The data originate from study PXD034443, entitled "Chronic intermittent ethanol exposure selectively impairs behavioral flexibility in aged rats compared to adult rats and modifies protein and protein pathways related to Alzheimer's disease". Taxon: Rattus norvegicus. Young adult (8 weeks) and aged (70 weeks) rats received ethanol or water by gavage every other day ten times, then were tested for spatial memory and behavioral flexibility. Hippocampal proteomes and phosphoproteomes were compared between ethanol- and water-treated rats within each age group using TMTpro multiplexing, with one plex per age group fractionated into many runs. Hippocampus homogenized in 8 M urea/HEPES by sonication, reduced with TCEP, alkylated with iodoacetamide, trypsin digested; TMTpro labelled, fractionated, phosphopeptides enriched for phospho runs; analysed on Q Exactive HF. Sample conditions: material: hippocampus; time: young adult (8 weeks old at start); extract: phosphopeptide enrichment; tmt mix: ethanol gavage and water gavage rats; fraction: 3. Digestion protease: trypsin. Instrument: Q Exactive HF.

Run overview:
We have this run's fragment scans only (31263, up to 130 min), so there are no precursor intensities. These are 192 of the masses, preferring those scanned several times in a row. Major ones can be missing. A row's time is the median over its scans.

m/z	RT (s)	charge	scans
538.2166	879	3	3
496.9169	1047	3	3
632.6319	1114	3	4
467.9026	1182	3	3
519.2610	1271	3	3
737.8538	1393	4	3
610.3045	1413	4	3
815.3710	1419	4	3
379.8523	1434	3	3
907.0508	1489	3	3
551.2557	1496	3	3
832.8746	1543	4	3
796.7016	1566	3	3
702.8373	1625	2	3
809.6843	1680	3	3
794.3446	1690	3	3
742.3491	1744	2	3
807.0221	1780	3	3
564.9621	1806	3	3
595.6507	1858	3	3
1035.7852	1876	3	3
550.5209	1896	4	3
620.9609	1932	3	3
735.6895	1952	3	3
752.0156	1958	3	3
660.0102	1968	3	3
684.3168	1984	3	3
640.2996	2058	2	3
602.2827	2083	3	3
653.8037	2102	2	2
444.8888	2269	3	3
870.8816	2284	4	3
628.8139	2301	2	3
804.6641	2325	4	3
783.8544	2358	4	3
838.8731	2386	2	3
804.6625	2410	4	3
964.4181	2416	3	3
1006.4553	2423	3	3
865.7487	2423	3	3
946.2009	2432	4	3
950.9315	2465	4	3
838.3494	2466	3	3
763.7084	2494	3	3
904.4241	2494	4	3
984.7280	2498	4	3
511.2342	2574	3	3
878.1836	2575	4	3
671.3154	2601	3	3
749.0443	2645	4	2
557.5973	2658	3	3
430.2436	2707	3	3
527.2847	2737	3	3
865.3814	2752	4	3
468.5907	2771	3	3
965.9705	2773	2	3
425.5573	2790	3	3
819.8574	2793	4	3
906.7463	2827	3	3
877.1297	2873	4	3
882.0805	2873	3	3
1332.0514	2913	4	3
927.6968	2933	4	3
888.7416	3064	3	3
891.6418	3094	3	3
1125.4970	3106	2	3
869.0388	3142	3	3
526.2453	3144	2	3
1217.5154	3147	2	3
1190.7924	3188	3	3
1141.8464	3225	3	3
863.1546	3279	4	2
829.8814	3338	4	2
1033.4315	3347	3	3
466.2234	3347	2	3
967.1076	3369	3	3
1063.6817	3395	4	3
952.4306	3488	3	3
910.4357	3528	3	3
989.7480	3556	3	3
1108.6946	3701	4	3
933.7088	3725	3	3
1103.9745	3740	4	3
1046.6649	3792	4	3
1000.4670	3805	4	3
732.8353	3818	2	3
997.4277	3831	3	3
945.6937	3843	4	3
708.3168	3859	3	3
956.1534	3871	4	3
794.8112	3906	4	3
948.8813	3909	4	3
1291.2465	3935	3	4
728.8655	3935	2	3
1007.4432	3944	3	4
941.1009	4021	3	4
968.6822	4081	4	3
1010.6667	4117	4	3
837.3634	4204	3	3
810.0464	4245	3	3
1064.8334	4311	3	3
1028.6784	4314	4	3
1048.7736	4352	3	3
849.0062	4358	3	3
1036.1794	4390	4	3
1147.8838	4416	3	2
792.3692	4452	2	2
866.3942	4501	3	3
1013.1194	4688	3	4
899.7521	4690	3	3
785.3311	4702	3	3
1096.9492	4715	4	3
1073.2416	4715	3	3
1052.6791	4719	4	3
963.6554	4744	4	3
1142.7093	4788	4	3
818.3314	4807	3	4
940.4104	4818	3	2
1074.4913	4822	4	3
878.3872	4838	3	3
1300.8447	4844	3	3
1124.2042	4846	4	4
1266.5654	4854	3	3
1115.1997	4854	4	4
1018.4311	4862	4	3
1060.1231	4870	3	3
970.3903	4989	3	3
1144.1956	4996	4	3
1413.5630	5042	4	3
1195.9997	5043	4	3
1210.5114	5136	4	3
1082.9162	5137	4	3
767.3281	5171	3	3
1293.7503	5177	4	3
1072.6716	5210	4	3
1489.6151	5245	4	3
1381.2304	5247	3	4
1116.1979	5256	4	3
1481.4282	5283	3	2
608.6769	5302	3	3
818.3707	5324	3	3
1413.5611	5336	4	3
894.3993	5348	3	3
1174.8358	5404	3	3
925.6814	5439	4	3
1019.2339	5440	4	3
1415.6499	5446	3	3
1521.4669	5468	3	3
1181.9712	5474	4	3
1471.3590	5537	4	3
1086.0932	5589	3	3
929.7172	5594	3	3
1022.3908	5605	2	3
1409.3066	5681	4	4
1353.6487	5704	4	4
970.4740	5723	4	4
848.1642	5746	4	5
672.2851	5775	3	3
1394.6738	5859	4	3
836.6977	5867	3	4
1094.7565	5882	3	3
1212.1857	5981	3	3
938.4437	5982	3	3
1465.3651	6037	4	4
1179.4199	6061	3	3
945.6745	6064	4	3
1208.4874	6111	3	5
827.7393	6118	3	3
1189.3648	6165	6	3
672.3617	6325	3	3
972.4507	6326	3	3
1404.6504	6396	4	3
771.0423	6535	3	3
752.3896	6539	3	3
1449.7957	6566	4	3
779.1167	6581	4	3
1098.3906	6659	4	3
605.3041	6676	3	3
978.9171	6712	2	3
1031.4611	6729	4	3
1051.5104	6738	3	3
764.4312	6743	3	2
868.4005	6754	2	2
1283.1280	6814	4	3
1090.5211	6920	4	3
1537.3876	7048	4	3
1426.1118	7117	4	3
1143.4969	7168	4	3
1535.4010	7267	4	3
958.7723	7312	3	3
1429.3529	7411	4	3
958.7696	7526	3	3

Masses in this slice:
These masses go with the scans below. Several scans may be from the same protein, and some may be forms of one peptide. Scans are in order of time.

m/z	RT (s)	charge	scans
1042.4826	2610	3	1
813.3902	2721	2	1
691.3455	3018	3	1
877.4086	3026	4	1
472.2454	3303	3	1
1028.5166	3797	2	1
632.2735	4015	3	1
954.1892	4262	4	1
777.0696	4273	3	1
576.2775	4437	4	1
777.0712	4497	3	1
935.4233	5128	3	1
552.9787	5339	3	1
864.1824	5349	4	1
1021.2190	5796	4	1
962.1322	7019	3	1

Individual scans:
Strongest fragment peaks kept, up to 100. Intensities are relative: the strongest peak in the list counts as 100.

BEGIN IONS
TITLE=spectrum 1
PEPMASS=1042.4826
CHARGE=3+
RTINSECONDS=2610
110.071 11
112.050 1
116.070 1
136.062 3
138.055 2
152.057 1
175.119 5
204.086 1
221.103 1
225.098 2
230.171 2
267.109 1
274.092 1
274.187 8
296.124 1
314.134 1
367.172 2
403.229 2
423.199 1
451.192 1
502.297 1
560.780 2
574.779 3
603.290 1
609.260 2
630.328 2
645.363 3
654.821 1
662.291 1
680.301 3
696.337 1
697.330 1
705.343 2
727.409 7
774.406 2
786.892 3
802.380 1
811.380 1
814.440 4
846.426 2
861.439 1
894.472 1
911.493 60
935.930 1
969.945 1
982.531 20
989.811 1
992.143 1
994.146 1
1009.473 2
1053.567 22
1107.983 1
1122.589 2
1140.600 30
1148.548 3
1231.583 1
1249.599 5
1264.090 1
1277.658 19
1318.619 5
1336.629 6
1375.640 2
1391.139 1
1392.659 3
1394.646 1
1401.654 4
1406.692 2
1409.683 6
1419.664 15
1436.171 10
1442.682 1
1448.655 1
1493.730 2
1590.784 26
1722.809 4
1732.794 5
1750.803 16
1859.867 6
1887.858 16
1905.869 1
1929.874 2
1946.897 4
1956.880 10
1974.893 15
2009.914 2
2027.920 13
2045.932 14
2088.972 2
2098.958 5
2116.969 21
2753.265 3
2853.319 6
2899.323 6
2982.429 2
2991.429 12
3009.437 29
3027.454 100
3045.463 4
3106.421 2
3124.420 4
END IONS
Annotated peaks:
y1	175.119
y2	274.187
y3	403.229
y4	502.297
y6	727.409
y7	814.440
y8	911.493
y9	982.531
y10	1053.567
y11	1140.600
y12	1277.658
y13	1406.692
y14	1493.730
y15	1590.784
y16^2	846.426
b18^2	1107.983
y8-NH3	894.472
y11-H2O	1122.589
y12-H2O^2	630.328
y15-H2O^2	786.892
y25-H2O^2	1318.619
b3-H3PO4	645.363
b4-H3PO4	774.406
b5-H3PO4	861.439
b8-H3PO4	1148.548
b8-H3PO4^2	574.779
b9-H3PO4	1249.599
b10-H3PO4	1336.629
b13-H3PO4^2	811.380
b14-H3PO4	1750.803
b15-H3PO4	1887.858
b16-H3PO4	1974.893
b17-H3PO4	2045.932
b18-H3PO4	2116.969
b25-H3PO4	2853.319
internal-HS	225.098
internal-EH	267.109
internal-PSE-H2O	296.124
internal-PSE	314.134
internal-HSAA	367.172
internal-PSEH	451.192
internal-PSEHSA	609.260
imm. H	110.071
Ranking:
- (tmtpro)-S(ph)RDESASETSTPSEHSAAPSPQVEVR (0.75)
- (tmtpro)-SRDES(ph)ASETSTPSEHSAAPSPQVEVR (0.15)
- (tmtpro)-SRDESAS(ph)ETSTPSEHSAAPSPQVEVR (0.10)
The doubt is over which residue is modified.

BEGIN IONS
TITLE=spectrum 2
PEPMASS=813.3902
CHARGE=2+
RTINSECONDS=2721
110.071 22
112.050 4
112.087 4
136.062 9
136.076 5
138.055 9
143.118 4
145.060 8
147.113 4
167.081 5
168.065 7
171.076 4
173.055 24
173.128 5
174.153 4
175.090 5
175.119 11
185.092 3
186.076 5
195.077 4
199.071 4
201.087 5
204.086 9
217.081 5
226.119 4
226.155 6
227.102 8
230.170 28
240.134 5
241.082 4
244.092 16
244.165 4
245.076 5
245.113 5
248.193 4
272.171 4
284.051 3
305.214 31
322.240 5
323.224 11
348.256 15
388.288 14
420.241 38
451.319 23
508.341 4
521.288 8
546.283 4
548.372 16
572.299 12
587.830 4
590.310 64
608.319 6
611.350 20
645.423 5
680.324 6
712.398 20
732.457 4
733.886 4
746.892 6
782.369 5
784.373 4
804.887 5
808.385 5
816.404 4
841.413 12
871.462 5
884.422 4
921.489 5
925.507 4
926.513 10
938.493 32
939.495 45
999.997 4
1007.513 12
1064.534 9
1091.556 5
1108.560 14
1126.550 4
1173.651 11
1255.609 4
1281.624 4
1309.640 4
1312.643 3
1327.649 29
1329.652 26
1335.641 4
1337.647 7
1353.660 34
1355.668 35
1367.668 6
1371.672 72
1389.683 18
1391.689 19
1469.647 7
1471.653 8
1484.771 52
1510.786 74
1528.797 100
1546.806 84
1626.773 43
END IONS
Annotated peaks:
y1	451.319
y2	611.350
y3	712.398
y5	938.493
b1	420.241
b2	521.288
y6-H3PO4	1007.513
y7-H3PO4	1108.560
b3-H3PO4	590.310
b5-H3PO4	816.404
intact tag	305.214
Ranking:
- (tmtpro)-DTS(ph)PETC(cam)K(tmtpro) (0.99)

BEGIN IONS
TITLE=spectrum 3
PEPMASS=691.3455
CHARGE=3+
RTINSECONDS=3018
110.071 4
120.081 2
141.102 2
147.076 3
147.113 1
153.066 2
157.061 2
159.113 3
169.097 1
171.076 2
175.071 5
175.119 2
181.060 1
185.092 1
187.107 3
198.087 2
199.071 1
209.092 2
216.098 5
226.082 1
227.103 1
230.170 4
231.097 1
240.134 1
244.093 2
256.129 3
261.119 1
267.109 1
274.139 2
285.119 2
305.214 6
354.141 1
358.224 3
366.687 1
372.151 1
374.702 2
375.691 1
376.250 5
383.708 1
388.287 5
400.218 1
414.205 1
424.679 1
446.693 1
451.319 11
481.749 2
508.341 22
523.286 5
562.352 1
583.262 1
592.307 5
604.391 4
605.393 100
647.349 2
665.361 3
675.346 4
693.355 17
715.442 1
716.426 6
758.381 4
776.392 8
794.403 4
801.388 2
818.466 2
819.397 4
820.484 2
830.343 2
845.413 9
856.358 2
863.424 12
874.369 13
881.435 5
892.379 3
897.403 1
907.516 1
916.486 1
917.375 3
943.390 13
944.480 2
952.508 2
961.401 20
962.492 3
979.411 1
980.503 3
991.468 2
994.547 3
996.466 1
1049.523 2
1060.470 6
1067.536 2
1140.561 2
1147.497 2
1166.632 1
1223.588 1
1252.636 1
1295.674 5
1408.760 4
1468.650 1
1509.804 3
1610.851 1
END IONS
Annotated peaks:
y1	451.319
y2	508.341
y3	605.393
y5	820.484
y6	907.516
y7	994.547
b1	376.250
b2	523.286
b5	892.379
b6	979.411
y4-H2O	715.442
y4-NH3	716.426
b3-H3PO4	592.307
b4-H3PO4	693.355
b5-H3PO4	794.403
b5-H2O	874.369
b6-H3PO4	881.435
b6-H2O	961.401
b7-H3PO4	980.503
b7-H2O	1060.470
b8-H3PO4	1067.536
b8-H2O	1147.497
internal-SS-CO	147.076
internal-SS-H2O	157.061
internal-SV-CO	159.113
internal-SV-H2O	169.097
internal-SS	175.071
internal-SV	187.107
internal-SQ-H2O	198.087
internal-SQ	216.098
internal-SVS-H2O	256.129
internal-SVS	274.139
intact tag	305.214
Ranking:
- (tmtpro)-AM(ox)S(ph)TTSVSSSQPGK(tmtpro) (0.95)

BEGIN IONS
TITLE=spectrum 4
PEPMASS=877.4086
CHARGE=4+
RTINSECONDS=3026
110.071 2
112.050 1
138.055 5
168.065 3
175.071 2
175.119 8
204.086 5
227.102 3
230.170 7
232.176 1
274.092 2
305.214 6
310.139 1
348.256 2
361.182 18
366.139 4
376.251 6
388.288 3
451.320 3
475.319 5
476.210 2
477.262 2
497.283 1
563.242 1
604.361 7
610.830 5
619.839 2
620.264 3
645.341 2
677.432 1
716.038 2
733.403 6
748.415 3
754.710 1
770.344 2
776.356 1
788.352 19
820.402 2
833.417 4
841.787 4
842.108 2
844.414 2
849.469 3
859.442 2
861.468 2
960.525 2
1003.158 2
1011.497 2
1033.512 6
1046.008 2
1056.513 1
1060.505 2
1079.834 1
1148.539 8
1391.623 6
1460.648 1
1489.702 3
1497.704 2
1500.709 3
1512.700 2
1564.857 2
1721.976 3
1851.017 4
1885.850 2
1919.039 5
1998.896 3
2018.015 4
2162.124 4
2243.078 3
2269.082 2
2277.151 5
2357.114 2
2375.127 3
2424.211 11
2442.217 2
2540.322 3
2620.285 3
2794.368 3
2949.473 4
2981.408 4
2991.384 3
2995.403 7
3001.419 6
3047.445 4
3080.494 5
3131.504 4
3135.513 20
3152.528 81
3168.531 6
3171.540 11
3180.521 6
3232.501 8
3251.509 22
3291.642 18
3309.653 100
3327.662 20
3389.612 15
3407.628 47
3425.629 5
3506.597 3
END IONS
Annotated peaks:
y1	175.119
y3	361.182
y4	476.210
y5	563.242
y6	620.264
y8	788.352
y9^2	610.830
b1	376.251
b2	475.319
b3	604.361
b4	733.403
b5	861.468
b7	1033.512
b8	1148.539
b10	1391.623
y8-H2O	770.344
y10-H3PO4^2	645.341
y11-H3PO4	1721.976
y12-H3PO4	1851.017
y13-H3PO4	2018.015
b11-H3PO4	1460.648
b13-H3PO4^2	1011.497
a1	348.256
precursor	3506.597
intact tag	305.214
Ranking:
- (tmtpro)-AVEEQGDDQDS(ph)EK(tmtpro)S(ph)K(tmtpro)PAGSDGER (0.99)

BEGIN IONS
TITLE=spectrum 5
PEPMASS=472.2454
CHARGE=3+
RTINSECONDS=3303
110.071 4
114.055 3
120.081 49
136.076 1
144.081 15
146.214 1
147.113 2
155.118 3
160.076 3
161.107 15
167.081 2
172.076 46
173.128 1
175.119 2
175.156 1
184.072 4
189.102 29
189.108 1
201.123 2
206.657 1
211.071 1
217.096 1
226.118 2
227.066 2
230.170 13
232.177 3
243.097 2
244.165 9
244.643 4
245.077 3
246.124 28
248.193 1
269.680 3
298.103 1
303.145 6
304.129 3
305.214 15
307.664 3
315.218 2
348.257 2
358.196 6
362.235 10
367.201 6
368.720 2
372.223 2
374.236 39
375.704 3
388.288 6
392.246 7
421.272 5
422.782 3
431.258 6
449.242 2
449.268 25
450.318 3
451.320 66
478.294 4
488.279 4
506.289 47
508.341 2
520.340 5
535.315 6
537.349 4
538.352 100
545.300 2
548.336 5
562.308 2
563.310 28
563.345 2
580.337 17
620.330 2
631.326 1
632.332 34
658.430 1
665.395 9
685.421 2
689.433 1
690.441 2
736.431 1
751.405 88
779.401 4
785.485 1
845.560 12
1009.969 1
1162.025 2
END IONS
Annotated peaks:
y1	451.320
y2	538.352
y2^2	269.680
y3	685.421
b1	362.235
b2	449.268
b3	506.289
b4	563.310
y2-H2O	520.340
b2-H2O	431.258
b3-H2O	488.279
b4-H2O	545.300
b5-H3PO4	632.332
b6-H3PO4	779.401
a2	421.272
a3	478.294
a4	535.315
imm. F	120.081
intact tag	305.214
Ranking:
- (tmtpro)-GSGGS(ph)FSK(tmtpro) (0.99)

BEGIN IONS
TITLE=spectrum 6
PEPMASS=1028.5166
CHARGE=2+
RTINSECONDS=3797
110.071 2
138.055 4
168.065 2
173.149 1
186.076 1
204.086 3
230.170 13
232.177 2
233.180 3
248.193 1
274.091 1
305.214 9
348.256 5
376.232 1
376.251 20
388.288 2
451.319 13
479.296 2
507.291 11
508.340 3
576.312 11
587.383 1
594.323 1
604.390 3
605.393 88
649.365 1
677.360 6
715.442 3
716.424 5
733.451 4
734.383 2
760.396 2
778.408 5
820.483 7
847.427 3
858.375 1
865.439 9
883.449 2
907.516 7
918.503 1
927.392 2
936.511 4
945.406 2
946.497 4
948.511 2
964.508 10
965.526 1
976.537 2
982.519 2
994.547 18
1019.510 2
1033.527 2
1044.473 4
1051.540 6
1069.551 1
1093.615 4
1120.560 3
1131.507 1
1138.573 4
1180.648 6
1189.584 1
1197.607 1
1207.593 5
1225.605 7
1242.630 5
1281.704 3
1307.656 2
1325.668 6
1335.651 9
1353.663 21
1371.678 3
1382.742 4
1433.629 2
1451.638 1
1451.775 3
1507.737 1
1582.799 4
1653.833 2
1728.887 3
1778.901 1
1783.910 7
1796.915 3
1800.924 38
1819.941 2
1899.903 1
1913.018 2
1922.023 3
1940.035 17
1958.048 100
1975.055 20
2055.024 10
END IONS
Against scan 3, the neutral mass is about 16.00 Da lighter. Shared peaks include that scan's b1, y1, y2, y3, y5, y6 and y7. Moved by the same mass: scan 3's b2 to 507.291.
Annotated peaks:
y1	451.319
y2	508.340
y3	605.393
y4	733.451
y5	820.483
y6	907.516
y7	994.547
y8	1093.615
y9	1180.648
y10	1281.704
y11	1382.742
b1	376.251
b2	507.291
b11	1451.638
y3-H2O	587.383
y4-H2O	715.442
y4-NH3	716.424
y7-H2O	976.537
y12-H3PO4	1451.775
y13-H3PO4	1582.799
b3-H3PO4	576.312
b4-H3PO4	677.360
b5-H3PO4	778.408
b5-H2O	858.375
b6-H3PO4	865.439
b6-H2O	945.406
b7-H3PO4	964.508
b7-H2O	1044.473
b8-H3PO4	1051.540
b8-H2O	1131.507
b9-H3PO4	1138.573
b10-H3PO4	1225.605
b11-H3PO4	1353.663
b11-H2O	1433.629
b13-H3PO4	1507.737
a1	348.256
a2	479.296
precursor-H2O^2	1019.510
intact tag	305.214
Ranking:
- (tmtpro)-AMS(ph)TTSVSSSQPGK(tmtpro) (0.85)
- (tmtpro)-AMST(ph)TSVSSSQPGK(tmtpro) (0.15)
The doubt is over which residue is modified.

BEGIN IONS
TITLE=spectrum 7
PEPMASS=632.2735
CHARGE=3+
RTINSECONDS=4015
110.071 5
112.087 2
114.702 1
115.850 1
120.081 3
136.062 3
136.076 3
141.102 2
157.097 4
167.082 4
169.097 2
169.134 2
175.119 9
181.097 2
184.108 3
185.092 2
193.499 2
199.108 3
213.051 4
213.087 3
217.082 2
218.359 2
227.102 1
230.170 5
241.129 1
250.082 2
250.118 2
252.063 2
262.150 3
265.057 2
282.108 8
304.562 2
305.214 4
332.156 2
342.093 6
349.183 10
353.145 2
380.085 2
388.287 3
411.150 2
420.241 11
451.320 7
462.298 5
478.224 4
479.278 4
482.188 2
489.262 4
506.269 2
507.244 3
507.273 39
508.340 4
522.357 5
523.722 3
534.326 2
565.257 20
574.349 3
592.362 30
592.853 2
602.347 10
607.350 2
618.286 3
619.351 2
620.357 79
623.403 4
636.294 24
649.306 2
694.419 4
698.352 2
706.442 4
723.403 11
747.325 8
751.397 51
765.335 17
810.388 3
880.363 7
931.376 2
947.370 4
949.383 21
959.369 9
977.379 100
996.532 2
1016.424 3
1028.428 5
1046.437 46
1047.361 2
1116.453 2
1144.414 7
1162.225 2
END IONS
Annotated peaks:
y1	175.119
y2	262.150
y3	349.183
y4	478.224
y5	565.257
y6	636.294
y7	765.335
y8	880.363
y9	1047.361
y10	1144.414
b1	420.241
b2	507.273
b3	620.357
b4	751.397
y3-NH3	332.156
y6-H2O	618.286
y7-H2O	747.325
y9-H3PO4	949.383
y10-H3PO4	1046.437
y10-H3PO4^2	523.722
b2-H2O	489.262
b3-H2O	602.347
a2	479.278
a3	592.362
a4	723.403
internal-SE	217.082
internal-PS(ph)	265.057
internal-PS(ph)D	380.085
imm. R-NH3	112.087
intact tag	305.214
Ranking:
- (tmtpro)-DSLMPS(ph)DEASESSR (0.99)

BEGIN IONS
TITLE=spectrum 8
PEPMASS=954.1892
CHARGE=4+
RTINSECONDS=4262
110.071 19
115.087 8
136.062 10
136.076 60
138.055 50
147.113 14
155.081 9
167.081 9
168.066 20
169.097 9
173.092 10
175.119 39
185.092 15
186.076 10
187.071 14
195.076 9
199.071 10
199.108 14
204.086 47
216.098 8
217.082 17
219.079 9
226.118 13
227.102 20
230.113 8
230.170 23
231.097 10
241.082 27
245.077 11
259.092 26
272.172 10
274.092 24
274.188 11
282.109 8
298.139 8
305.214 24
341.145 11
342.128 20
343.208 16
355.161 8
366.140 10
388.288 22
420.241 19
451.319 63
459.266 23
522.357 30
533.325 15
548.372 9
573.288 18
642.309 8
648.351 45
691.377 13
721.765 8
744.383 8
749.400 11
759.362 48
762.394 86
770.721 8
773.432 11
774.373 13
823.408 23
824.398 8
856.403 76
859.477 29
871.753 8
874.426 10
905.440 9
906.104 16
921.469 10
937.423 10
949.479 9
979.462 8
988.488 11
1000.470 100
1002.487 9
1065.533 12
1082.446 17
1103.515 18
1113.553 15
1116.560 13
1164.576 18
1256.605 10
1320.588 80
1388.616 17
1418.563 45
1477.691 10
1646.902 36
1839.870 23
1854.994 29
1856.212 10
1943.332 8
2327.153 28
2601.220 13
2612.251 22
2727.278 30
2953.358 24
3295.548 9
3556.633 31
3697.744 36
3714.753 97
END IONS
Annotated peaks:
y1	175.119
y4	459.266
y7	774.373
y9	1000.470
y10	1113.553
y11^2	773.432
y12	1646.902
y13^2	859.477
y14	1854.994
y16^2	1065.533
y18^2	1164.576
b1	420.241
b2	533.325
b3	648.351
b4	762.394
b6	988.488
b7	1103.515
y20-H3PO4^2	1256.605
y24-H3PO4^2	1477.691
b10-H3PO4	1388.616
internal-PEA	298.139
internal-NPE	341.145
internal-PED	342.128
imm. H	110.071
intact tag	305.214
Ranking:
- (tmtpro)-DLDNPEDTDS(ph)PTC(cam)DHATK(tmtpro)LPEAEDNVAR (0.95)

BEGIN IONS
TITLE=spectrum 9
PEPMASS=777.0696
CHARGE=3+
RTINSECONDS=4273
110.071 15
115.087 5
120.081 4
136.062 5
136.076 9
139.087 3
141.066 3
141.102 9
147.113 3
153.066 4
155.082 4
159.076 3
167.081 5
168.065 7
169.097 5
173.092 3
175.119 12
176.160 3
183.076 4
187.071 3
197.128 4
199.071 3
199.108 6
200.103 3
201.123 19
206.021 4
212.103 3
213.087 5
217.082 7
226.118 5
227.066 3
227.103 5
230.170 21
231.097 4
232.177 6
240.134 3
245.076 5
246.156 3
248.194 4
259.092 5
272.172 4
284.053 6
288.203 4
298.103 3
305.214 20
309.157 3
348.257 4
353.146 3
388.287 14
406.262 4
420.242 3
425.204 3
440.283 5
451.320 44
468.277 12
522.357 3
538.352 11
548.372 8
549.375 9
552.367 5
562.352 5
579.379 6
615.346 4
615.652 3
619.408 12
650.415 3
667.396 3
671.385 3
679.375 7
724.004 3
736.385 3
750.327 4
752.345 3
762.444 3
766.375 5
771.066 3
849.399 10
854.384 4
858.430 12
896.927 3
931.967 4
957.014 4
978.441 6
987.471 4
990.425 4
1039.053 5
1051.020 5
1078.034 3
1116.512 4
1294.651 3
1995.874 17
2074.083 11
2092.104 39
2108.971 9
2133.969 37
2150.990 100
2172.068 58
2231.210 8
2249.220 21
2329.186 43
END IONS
Annotated peaks:
y1	451.320
y2	538.352
y6^2	736.385
b1	468.277
b2	615.346
b4	858.430
b5	987.471
b6	1116.512
a1	440.283
precursor-H2O^3	771.066
precursor	2329.186
imm. F	120.081
imm. Y	136.076
intact tag	305.214
Ranking:
- (tmtpro)-YFQDEEY(ph)K(tmtpro)SK(tmtpro) (0.90)

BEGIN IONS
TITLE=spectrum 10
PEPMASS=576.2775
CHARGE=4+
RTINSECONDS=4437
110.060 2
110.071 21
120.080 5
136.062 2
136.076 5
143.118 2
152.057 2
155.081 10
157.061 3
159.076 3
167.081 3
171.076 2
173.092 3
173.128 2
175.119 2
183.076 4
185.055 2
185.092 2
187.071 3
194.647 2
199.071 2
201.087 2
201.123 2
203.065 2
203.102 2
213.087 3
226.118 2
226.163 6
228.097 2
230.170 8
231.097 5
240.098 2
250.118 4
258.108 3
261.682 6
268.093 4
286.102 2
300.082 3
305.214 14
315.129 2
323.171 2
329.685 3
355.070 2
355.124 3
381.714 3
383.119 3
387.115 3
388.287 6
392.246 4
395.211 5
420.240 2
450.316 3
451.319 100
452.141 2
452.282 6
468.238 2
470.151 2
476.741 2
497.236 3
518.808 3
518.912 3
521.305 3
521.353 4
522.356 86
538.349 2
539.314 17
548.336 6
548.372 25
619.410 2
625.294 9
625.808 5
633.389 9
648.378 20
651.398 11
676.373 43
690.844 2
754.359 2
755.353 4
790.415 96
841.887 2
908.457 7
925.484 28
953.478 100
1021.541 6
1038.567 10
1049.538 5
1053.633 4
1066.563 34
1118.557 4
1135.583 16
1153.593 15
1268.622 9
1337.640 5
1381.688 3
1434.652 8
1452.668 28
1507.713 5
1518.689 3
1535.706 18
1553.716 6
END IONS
Annotated peaks:
y1	451.319
y1^2	226.163
y2	522.356
y2^2	261.682
y3	651.398
b1	452.282
b2	539.314
b3	676.373
b4	790.415
b5	953.478
b6	1066.563
b7	1153.593
b8	1268.622
y3-H2O	633.389
b2-H2O	521.305
b3-H2O^2	329.685
b5-H2O^2	468.238
b6-NH3	1049.538
b7-H2O	1135.583
b8-H2O^2	625.808
b9-H3PO4	1337.640
b10-H3PO4	1452.668
b11-H3PO4	1553.716
b12-H3PO4^2	841.887
a3	648.378
a5	925.484
a6	1038.567
internal-EA-CO	173.092
internal-LS-CO	173.128
internal-EA-H2O	183.076
internal-SD-H2O	185.055
internal-EA	201.087
internal-LS	201.123
internal-SD	203.065
internal-TE-CO	203.102
internal-TE-H2O	213.087
internal-TE	231.097
imm. H	110.071
imm. F	120.080
imm. Y	136.076
intact tag	305.214
Ranking:
- (tmtpro)-FSHNYLSDS(ph)DTEAK(tmtpro) (0.85)
- (tmtpro)-FSHNYLS(ph)DSDTEAK(tmtpro) (0.05)
The doubt is over which residue is modified.

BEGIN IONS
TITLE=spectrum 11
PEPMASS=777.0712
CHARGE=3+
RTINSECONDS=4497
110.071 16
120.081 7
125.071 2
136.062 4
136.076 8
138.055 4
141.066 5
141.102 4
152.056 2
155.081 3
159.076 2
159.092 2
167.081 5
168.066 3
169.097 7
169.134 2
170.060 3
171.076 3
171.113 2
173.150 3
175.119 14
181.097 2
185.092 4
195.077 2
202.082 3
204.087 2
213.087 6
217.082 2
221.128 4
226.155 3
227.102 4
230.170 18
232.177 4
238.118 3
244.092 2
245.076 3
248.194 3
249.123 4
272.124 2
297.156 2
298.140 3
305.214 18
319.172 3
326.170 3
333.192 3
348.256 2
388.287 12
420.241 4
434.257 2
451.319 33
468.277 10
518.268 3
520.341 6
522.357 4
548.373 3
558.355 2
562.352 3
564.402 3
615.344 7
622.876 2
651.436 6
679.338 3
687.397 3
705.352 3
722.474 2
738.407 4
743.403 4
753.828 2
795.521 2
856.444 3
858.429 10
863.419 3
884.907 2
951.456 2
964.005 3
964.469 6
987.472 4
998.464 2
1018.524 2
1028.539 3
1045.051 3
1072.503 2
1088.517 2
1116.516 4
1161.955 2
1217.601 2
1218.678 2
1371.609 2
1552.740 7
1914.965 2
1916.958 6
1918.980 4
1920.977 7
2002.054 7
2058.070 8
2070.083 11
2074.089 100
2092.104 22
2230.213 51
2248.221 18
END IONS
The same precursor as scan 9, but 4 min later. A modification may sit on another residue here, which would move the fragments between the two sites. Shared peaks include that scan's b1, b2, b4, b5, b6 and y1.
Annotated peaks:
y1	451.319
b1	468.277
b2	615.344
b3	743.403
b4	858.429
b5	987.472
b6	1116.516
b8^2	856.444
y2-H3PO4	520.341
y4-H3PO4^2	558.355
y5-H3PO4^2	622.876
y6-H3PO4^2	687.397
a6	1088.517
imm. F	120.081
imm. Y	136.076
intact tag	305.214
Ranking:
- (tmtpro)-YFQDEEYK(tmtpro)S(ph)K(tmtpro) (0.99)

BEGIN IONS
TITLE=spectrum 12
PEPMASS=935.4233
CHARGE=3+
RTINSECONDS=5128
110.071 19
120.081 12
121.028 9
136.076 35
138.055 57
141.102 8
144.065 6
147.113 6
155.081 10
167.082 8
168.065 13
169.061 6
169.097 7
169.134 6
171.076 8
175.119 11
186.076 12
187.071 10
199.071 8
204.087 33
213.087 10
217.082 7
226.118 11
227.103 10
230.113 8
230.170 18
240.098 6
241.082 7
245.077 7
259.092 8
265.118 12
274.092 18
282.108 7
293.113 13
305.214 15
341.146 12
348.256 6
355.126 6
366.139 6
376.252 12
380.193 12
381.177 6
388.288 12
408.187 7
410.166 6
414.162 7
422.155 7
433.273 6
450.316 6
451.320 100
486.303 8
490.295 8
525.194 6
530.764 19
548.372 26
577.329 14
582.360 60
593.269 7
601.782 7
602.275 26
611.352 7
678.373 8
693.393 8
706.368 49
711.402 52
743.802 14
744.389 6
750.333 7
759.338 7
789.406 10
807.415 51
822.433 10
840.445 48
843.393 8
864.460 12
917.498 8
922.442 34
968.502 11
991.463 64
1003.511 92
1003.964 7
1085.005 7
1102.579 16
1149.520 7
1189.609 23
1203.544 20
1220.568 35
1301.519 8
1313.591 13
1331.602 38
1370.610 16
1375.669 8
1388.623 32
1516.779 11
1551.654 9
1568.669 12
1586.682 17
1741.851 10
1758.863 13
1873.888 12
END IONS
Annotated peaks:
y1	451.320
y2	582.360
y3	711.402
y4	840.445
y5	1003.511
y6	1102.579
y7	1189.609
y9	1375.669
b1	376.252
b2	433.273
b3	490.295
b4	577.329
b5	706.368
b6	807.415
b7	922.442
b10	1301.519
y3-H2O	693.393
y4-H2O	822.433
b6-H2O	789.406
b8-H3PO4	991.463
b10-H3PO4	1203.544
b11-H3PO4	1331.602
b12-H3PO4	1388.623
a1	348.256
a5	678.373
internal-GE-H2O	169.061
internal-GE	187.071
internal-SE-H2O	199.071
internal-PD	213.087
internal-SE	217.082
internal-EE-H2O	241.082
internal-EE	259.092
internal-YE-CO	265.118
internal-YE	293.113
internal-PDQ	341.146
internal-YEE	422.155
imm. Y	136.076
intact tag	305.214
Ranking:
- (tmtpro)-AGGSETDS(ph)PDQGESVYEEMK(tmtpro) (0.99)

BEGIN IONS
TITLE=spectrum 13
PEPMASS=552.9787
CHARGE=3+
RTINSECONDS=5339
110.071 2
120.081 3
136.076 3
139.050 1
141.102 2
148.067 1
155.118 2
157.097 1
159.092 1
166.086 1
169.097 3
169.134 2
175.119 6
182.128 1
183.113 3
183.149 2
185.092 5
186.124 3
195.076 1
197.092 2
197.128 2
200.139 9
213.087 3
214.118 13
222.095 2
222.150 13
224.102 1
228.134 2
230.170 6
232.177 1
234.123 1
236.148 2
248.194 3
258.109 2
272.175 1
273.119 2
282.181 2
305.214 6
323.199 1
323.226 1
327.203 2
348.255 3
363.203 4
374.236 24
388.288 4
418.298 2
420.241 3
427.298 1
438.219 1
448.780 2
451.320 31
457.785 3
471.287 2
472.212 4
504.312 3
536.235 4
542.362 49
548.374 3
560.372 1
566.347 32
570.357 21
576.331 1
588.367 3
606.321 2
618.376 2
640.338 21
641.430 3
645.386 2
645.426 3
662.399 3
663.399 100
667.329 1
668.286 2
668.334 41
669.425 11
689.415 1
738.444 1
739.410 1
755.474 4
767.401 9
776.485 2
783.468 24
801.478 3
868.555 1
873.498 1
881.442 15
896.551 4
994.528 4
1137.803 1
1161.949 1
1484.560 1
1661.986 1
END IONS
Annotated peaks:
y1	451.320
y2	566.347
y3	663.399
y4	776.485
b1	472.212
b3	668.334
b4	767.401
b5	881.442
b6	994.528
y3-H2O	645.386
y3-H2O^2	323.199
y5-NH3	873.498
b2-H3PO4	471.287
b3-H3PO4	570.357
b4-H3PO4	669.425
b5-H3PO4	783.468
b6-H3PO4	896.551
a3	640.338
a4	739.410
internal-PV-CO	169.134
internal-PD-CO	185.092
internal-VN-CO	186.124
internal-PV	197.128
internal-NL-CO	200.139
internal-PD	213.087
internal-VN	214.118
internal-NL	228.134
internal-VNL	327.203
intact tag	305.214
Ranking:
- (tmtpro)-S(ph)PVVNLPDK(tmtpro) (0.99)

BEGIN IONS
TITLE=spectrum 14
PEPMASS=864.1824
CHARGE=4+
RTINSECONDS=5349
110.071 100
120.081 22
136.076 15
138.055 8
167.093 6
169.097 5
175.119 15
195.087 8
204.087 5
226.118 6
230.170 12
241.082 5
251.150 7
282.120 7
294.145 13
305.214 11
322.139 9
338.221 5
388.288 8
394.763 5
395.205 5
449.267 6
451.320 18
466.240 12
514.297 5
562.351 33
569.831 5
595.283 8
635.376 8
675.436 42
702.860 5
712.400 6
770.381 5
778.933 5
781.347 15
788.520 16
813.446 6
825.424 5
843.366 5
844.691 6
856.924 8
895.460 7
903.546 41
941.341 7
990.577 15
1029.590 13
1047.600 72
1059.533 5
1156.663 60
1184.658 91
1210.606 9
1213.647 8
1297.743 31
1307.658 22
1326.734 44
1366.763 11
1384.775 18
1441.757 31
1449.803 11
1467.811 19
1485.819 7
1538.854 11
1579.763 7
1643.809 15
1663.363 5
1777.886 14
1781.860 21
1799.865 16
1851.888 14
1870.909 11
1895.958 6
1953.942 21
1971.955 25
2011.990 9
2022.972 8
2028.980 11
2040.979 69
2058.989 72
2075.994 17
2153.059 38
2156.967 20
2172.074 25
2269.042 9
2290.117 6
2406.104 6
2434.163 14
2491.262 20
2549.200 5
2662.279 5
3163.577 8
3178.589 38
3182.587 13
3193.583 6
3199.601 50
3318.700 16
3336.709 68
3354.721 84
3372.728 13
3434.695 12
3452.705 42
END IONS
Annotated peaks:
y1	175.119
y4	466.240
y5	595.283
y7	781.347
y8	1213.647
y9	1326.734
y10	1441.757
y12	1643.809
y17	2156.967
b2	449.267
b3	562.351
b4	675.436
b5	788.520
b6	903.546
b7	990.577
b8	1047.600
b9	1184.658
b10	1297.743
b11	1384.775
b12	1485.819
b13^2	778.933
y11-NH3^2	770.381
y13-H3PO4^2	856.924
y14-H3PO4	1799.865
y15-H3PO4	1870.909
y16-H3PO4	1971.955
y17-H3PO4	2058.989
y18-H3PO4	2172.074
b8-H2O	1029.590
b11-H2O	1366.763
b12-H2O	1467.811
b13-H2O	1538.854
b14-H2O^2	813.446
a9	1156.663
internal-GH-CO	167.093
internal-GH	195.087
internal-HL	251.150
internal-SGH	282.120
internal-SGHL	395.205
imm. H	110.071
imm. F	120.081
intact tag	305.214
Ranking:
- (tmtpro)-GSIILDSGHLSTASS(ph)SDDLK(tmtpro)GEEGSFR (0.75)
- (tmtpro)-GSIILDSGHLSTAS(ph)SSDDLK(tmtpro)GEEGSFR (0.15)
- (tmtpro)-GSIILDSGHLSTASSS(ph)DDLK(tmtpro)GEEGSFR (0.10)
The doubt is over which residue is modified.

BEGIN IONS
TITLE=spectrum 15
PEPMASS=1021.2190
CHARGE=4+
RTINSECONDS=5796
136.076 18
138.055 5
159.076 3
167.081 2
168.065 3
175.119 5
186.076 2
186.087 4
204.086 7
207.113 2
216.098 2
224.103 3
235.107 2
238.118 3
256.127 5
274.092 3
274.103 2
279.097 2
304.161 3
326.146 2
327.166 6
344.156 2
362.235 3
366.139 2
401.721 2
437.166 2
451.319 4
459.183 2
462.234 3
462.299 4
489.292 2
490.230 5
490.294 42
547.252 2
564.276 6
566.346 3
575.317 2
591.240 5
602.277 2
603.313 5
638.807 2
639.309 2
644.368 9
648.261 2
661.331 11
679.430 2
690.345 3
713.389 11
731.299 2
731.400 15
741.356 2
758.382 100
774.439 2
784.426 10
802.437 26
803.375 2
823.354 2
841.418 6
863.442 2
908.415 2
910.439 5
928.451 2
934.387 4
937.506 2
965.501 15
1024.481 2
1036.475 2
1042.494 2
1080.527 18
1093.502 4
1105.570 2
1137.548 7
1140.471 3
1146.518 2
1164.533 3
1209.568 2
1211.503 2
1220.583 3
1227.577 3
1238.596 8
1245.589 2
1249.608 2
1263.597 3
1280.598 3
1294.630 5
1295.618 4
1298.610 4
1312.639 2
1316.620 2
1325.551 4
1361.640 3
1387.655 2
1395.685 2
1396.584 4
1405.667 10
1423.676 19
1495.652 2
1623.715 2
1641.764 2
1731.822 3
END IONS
Annotated peaks:
y1	175.119
y2	304.161
y4	564.276
y5	661.331
y6	758.382
y9	1140.471
y10	1211.503
y11	1325.551
y12	1396.584
y13	1495.652
y15	1623.715
b1	362.235
b2	490.294
b4	644.368
b5	731.400
b6	802.437
b7	965.501
b8	1080.527
b9	1137.548
b10	1238.596
b11	1295.618
b12	1423.676
y4-NH3	547.252
y6-NH3	741.356
y7-H3PO4	841.418
y8-H3PO4	928.451
y9-H3PO4	1042.494
y11-H3PO4	1227.577
y12-H3PO4	1298.610
b5-H2O	713.389
b6-H2O	784.426
b10-H2O	1220.583
b12-H2O	1405.667
b16-H2O	1731.822
a2	462.299
a6	774.439
a7	937.506
a12	1395.685
internal-SA	159.076
internal-GQ	186.087
internal-AY-CO	207.113
internal-SQ	216.098
internal-AY	235.107
internal-PSA-H2O	238.118
internal-PSA	256.127
internal-DGT	274.103
internal-YD	279.097
internal-PSAA	327.166
internal-GTGQ	344.156
internal-SAYD	437.166
internal-PSAAY	490.230
internal-PGSAYD	591.240
internal-PSAAYL	603.313
imm. Y	136.076
Ranking:
- (tmtpro)-GQPGSAYDGTGQPSAAYLSMSQGAVANANST(ph)PPPYER (0.90)
- (tmtpro)-GQPGSAYDGTGQPSAAYLSMSQGAVANANS(ph)TPPPYER (0.05)
The doubt is over which residue is modified.

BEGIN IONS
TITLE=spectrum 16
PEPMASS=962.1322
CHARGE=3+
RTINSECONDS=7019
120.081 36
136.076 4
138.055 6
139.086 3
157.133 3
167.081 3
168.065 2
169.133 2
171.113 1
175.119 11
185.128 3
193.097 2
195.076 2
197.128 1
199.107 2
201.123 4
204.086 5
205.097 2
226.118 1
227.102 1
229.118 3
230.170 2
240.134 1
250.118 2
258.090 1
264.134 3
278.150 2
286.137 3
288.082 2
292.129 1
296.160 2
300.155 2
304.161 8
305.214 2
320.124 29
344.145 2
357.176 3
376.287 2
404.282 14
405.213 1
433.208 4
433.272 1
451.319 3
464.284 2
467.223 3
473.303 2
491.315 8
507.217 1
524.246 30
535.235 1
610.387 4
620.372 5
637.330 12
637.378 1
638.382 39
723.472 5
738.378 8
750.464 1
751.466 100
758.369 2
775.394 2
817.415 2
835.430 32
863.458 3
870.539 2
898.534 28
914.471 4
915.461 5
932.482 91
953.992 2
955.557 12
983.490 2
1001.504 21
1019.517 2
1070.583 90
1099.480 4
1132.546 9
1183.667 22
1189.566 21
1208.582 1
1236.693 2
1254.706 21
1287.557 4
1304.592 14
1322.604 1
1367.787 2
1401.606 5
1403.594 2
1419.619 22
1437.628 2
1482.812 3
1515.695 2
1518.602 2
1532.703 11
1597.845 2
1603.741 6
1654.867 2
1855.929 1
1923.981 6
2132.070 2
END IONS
Annotated peaks:
y1	175.119
y2	304.161
y3	467.223
y4	524.246
y5	637.330
y6	738.378
y7	835.430
y8	932.482
y9	1099.480
b1	404.282
b2	491.315
b3	638.382
b4	751.466
b5	898.534
b6	955.557
b7	1070.583
b8	1183.667
b9	1254.706
b10	1367.787
b11	1482.812
b12	1597.845
b13	1654.867
y4-NH3	507.217
y7-H2O	817.415
y8-H2O	914.471
y8-NH3	915.461
y9-H3PO4	1001.504
y10-H3PO4	1132.546
y11-H3PO4	1189.566
y12-H3PO4	1304.592
y13-H3PO4	1419.619
y14-H3PO4	1532.703
y15-H3PO4	1603.741
b2-H2O	473.303
b3-H2O	620.372
b9-H2O	1236.693
a1	376.287
a3	610.387
a4	723.472
a5	870.539
internal-LA-CO	157.133
internal-LG	171.113
internal-LA	185.128
internal-PT	199.107
internal-DL-CO	201.123
internal-FG	205.097
internal-DL	229.118
internal-PPT-H2O	278.150
internal-GDL	286.137
internal-DDG	288.082
internal-PPT	296.160
internal-DLA	300.155
internal-FGD	320.124
internal-LDD	344.145
internal-GDLA	357.176
internal-IFGD	433.208
imm. F	120.081
imm. Y	136.076
intact tag	305.214
Ranking:
- (tmtpro)-VSFIFGDLALDDGMS(ph)PPTLGYER (0.99)

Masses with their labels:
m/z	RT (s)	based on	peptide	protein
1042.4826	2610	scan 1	(tmtpro)-S(ph)RDESASETSTPSEHSAAPSPQVEVR (site uncertain)	Myo18a
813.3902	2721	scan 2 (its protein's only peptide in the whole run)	(tmtpro)-DTS(ph)PETC(cam)K(tmtpro)	Dhx57 (rests on one peptide)
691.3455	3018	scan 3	(tmtpro)-AM(ox)S(ph)TTSVSSSQPGK(tmtpro)	Dbnl
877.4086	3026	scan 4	(tmtpro)-AVEEQGDDQDS(ph)EK(tmtpro)S(ph)K(tmtpro)PAGSDGER	Hnrnpul2
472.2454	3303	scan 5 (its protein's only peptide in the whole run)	(tmtpro)-GSGGS(ph)FSK(tmtpro)	Scamp5 (rests on one peptide)
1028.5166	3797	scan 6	(tmtpro)-AMS(ph)TTSVSSSQPGK(tmtpro) (site uncertain)	Dbnl
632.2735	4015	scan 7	(tmtpro)-DSLMPS(ph)DEASESSR	Cacnb3
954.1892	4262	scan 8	(tmtpro)-DLDNPEDTDS(ph)PTC(cam)DHATK(tmtpro)LPEAEDNVAR	Frmpd4
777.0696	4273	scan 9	(tmtpro)-YFQDEEY(ph)K(tmtpro)SK(tmtpro)	Sv2b
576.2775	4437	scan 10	(tmtpro)-FSHNYLSDS(ph)DTEAK(tmtpro) (site uncertain)	Myo18a
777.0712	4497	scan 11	(tmtpro)-YFQDEEYK(tmtpro)S(ph)K(tmtpro)	Sv2b
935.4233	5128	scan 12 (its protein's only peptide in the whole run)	(tmtpro)-AGGSETDS(ph)PDQGESVYEEMK(tmtpro)	Myo16 (rests on one peptide)
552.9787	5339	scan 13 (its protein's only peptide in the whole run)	(tmtpro)-S(ph)PVVNLPDK(tmtpro)	Aplf (rests on one peptide)
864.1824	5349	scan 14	(tmtpro)-GSIILDSGHLSTASS(ph)SDDLK(tmtpro)GEEGSFR (site uncertain)	Myo18a
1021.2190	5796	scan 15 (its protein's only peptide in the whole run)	(tmtpro)-GQPGSAYDGTGQPSAAYLSMSQGAVANANST(ph)PPPYER (site uncertain)	Rbm14 (rests on one peptide)
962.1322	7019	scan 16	(tmtpro)-VSFIFGDLALDDGMS(ph)PPTLGYER	Frmpd4

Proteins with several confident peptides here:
- Scans 1, 10 and 14: 3 peptides of Unconventional myosin-XVIIIa (Myo18a, D3ZFD0). These scans cover residues 88-114, 145-170 and 2025-2038 of its 2044 residues.
- Scans 8 and 16: 2 peptides of FERM and PDZ domain-containing protein 4 (Frmpd4, A0A8I6ALA6). These scans cover residues 651-673 and 1160-1187 of its 1759 residues.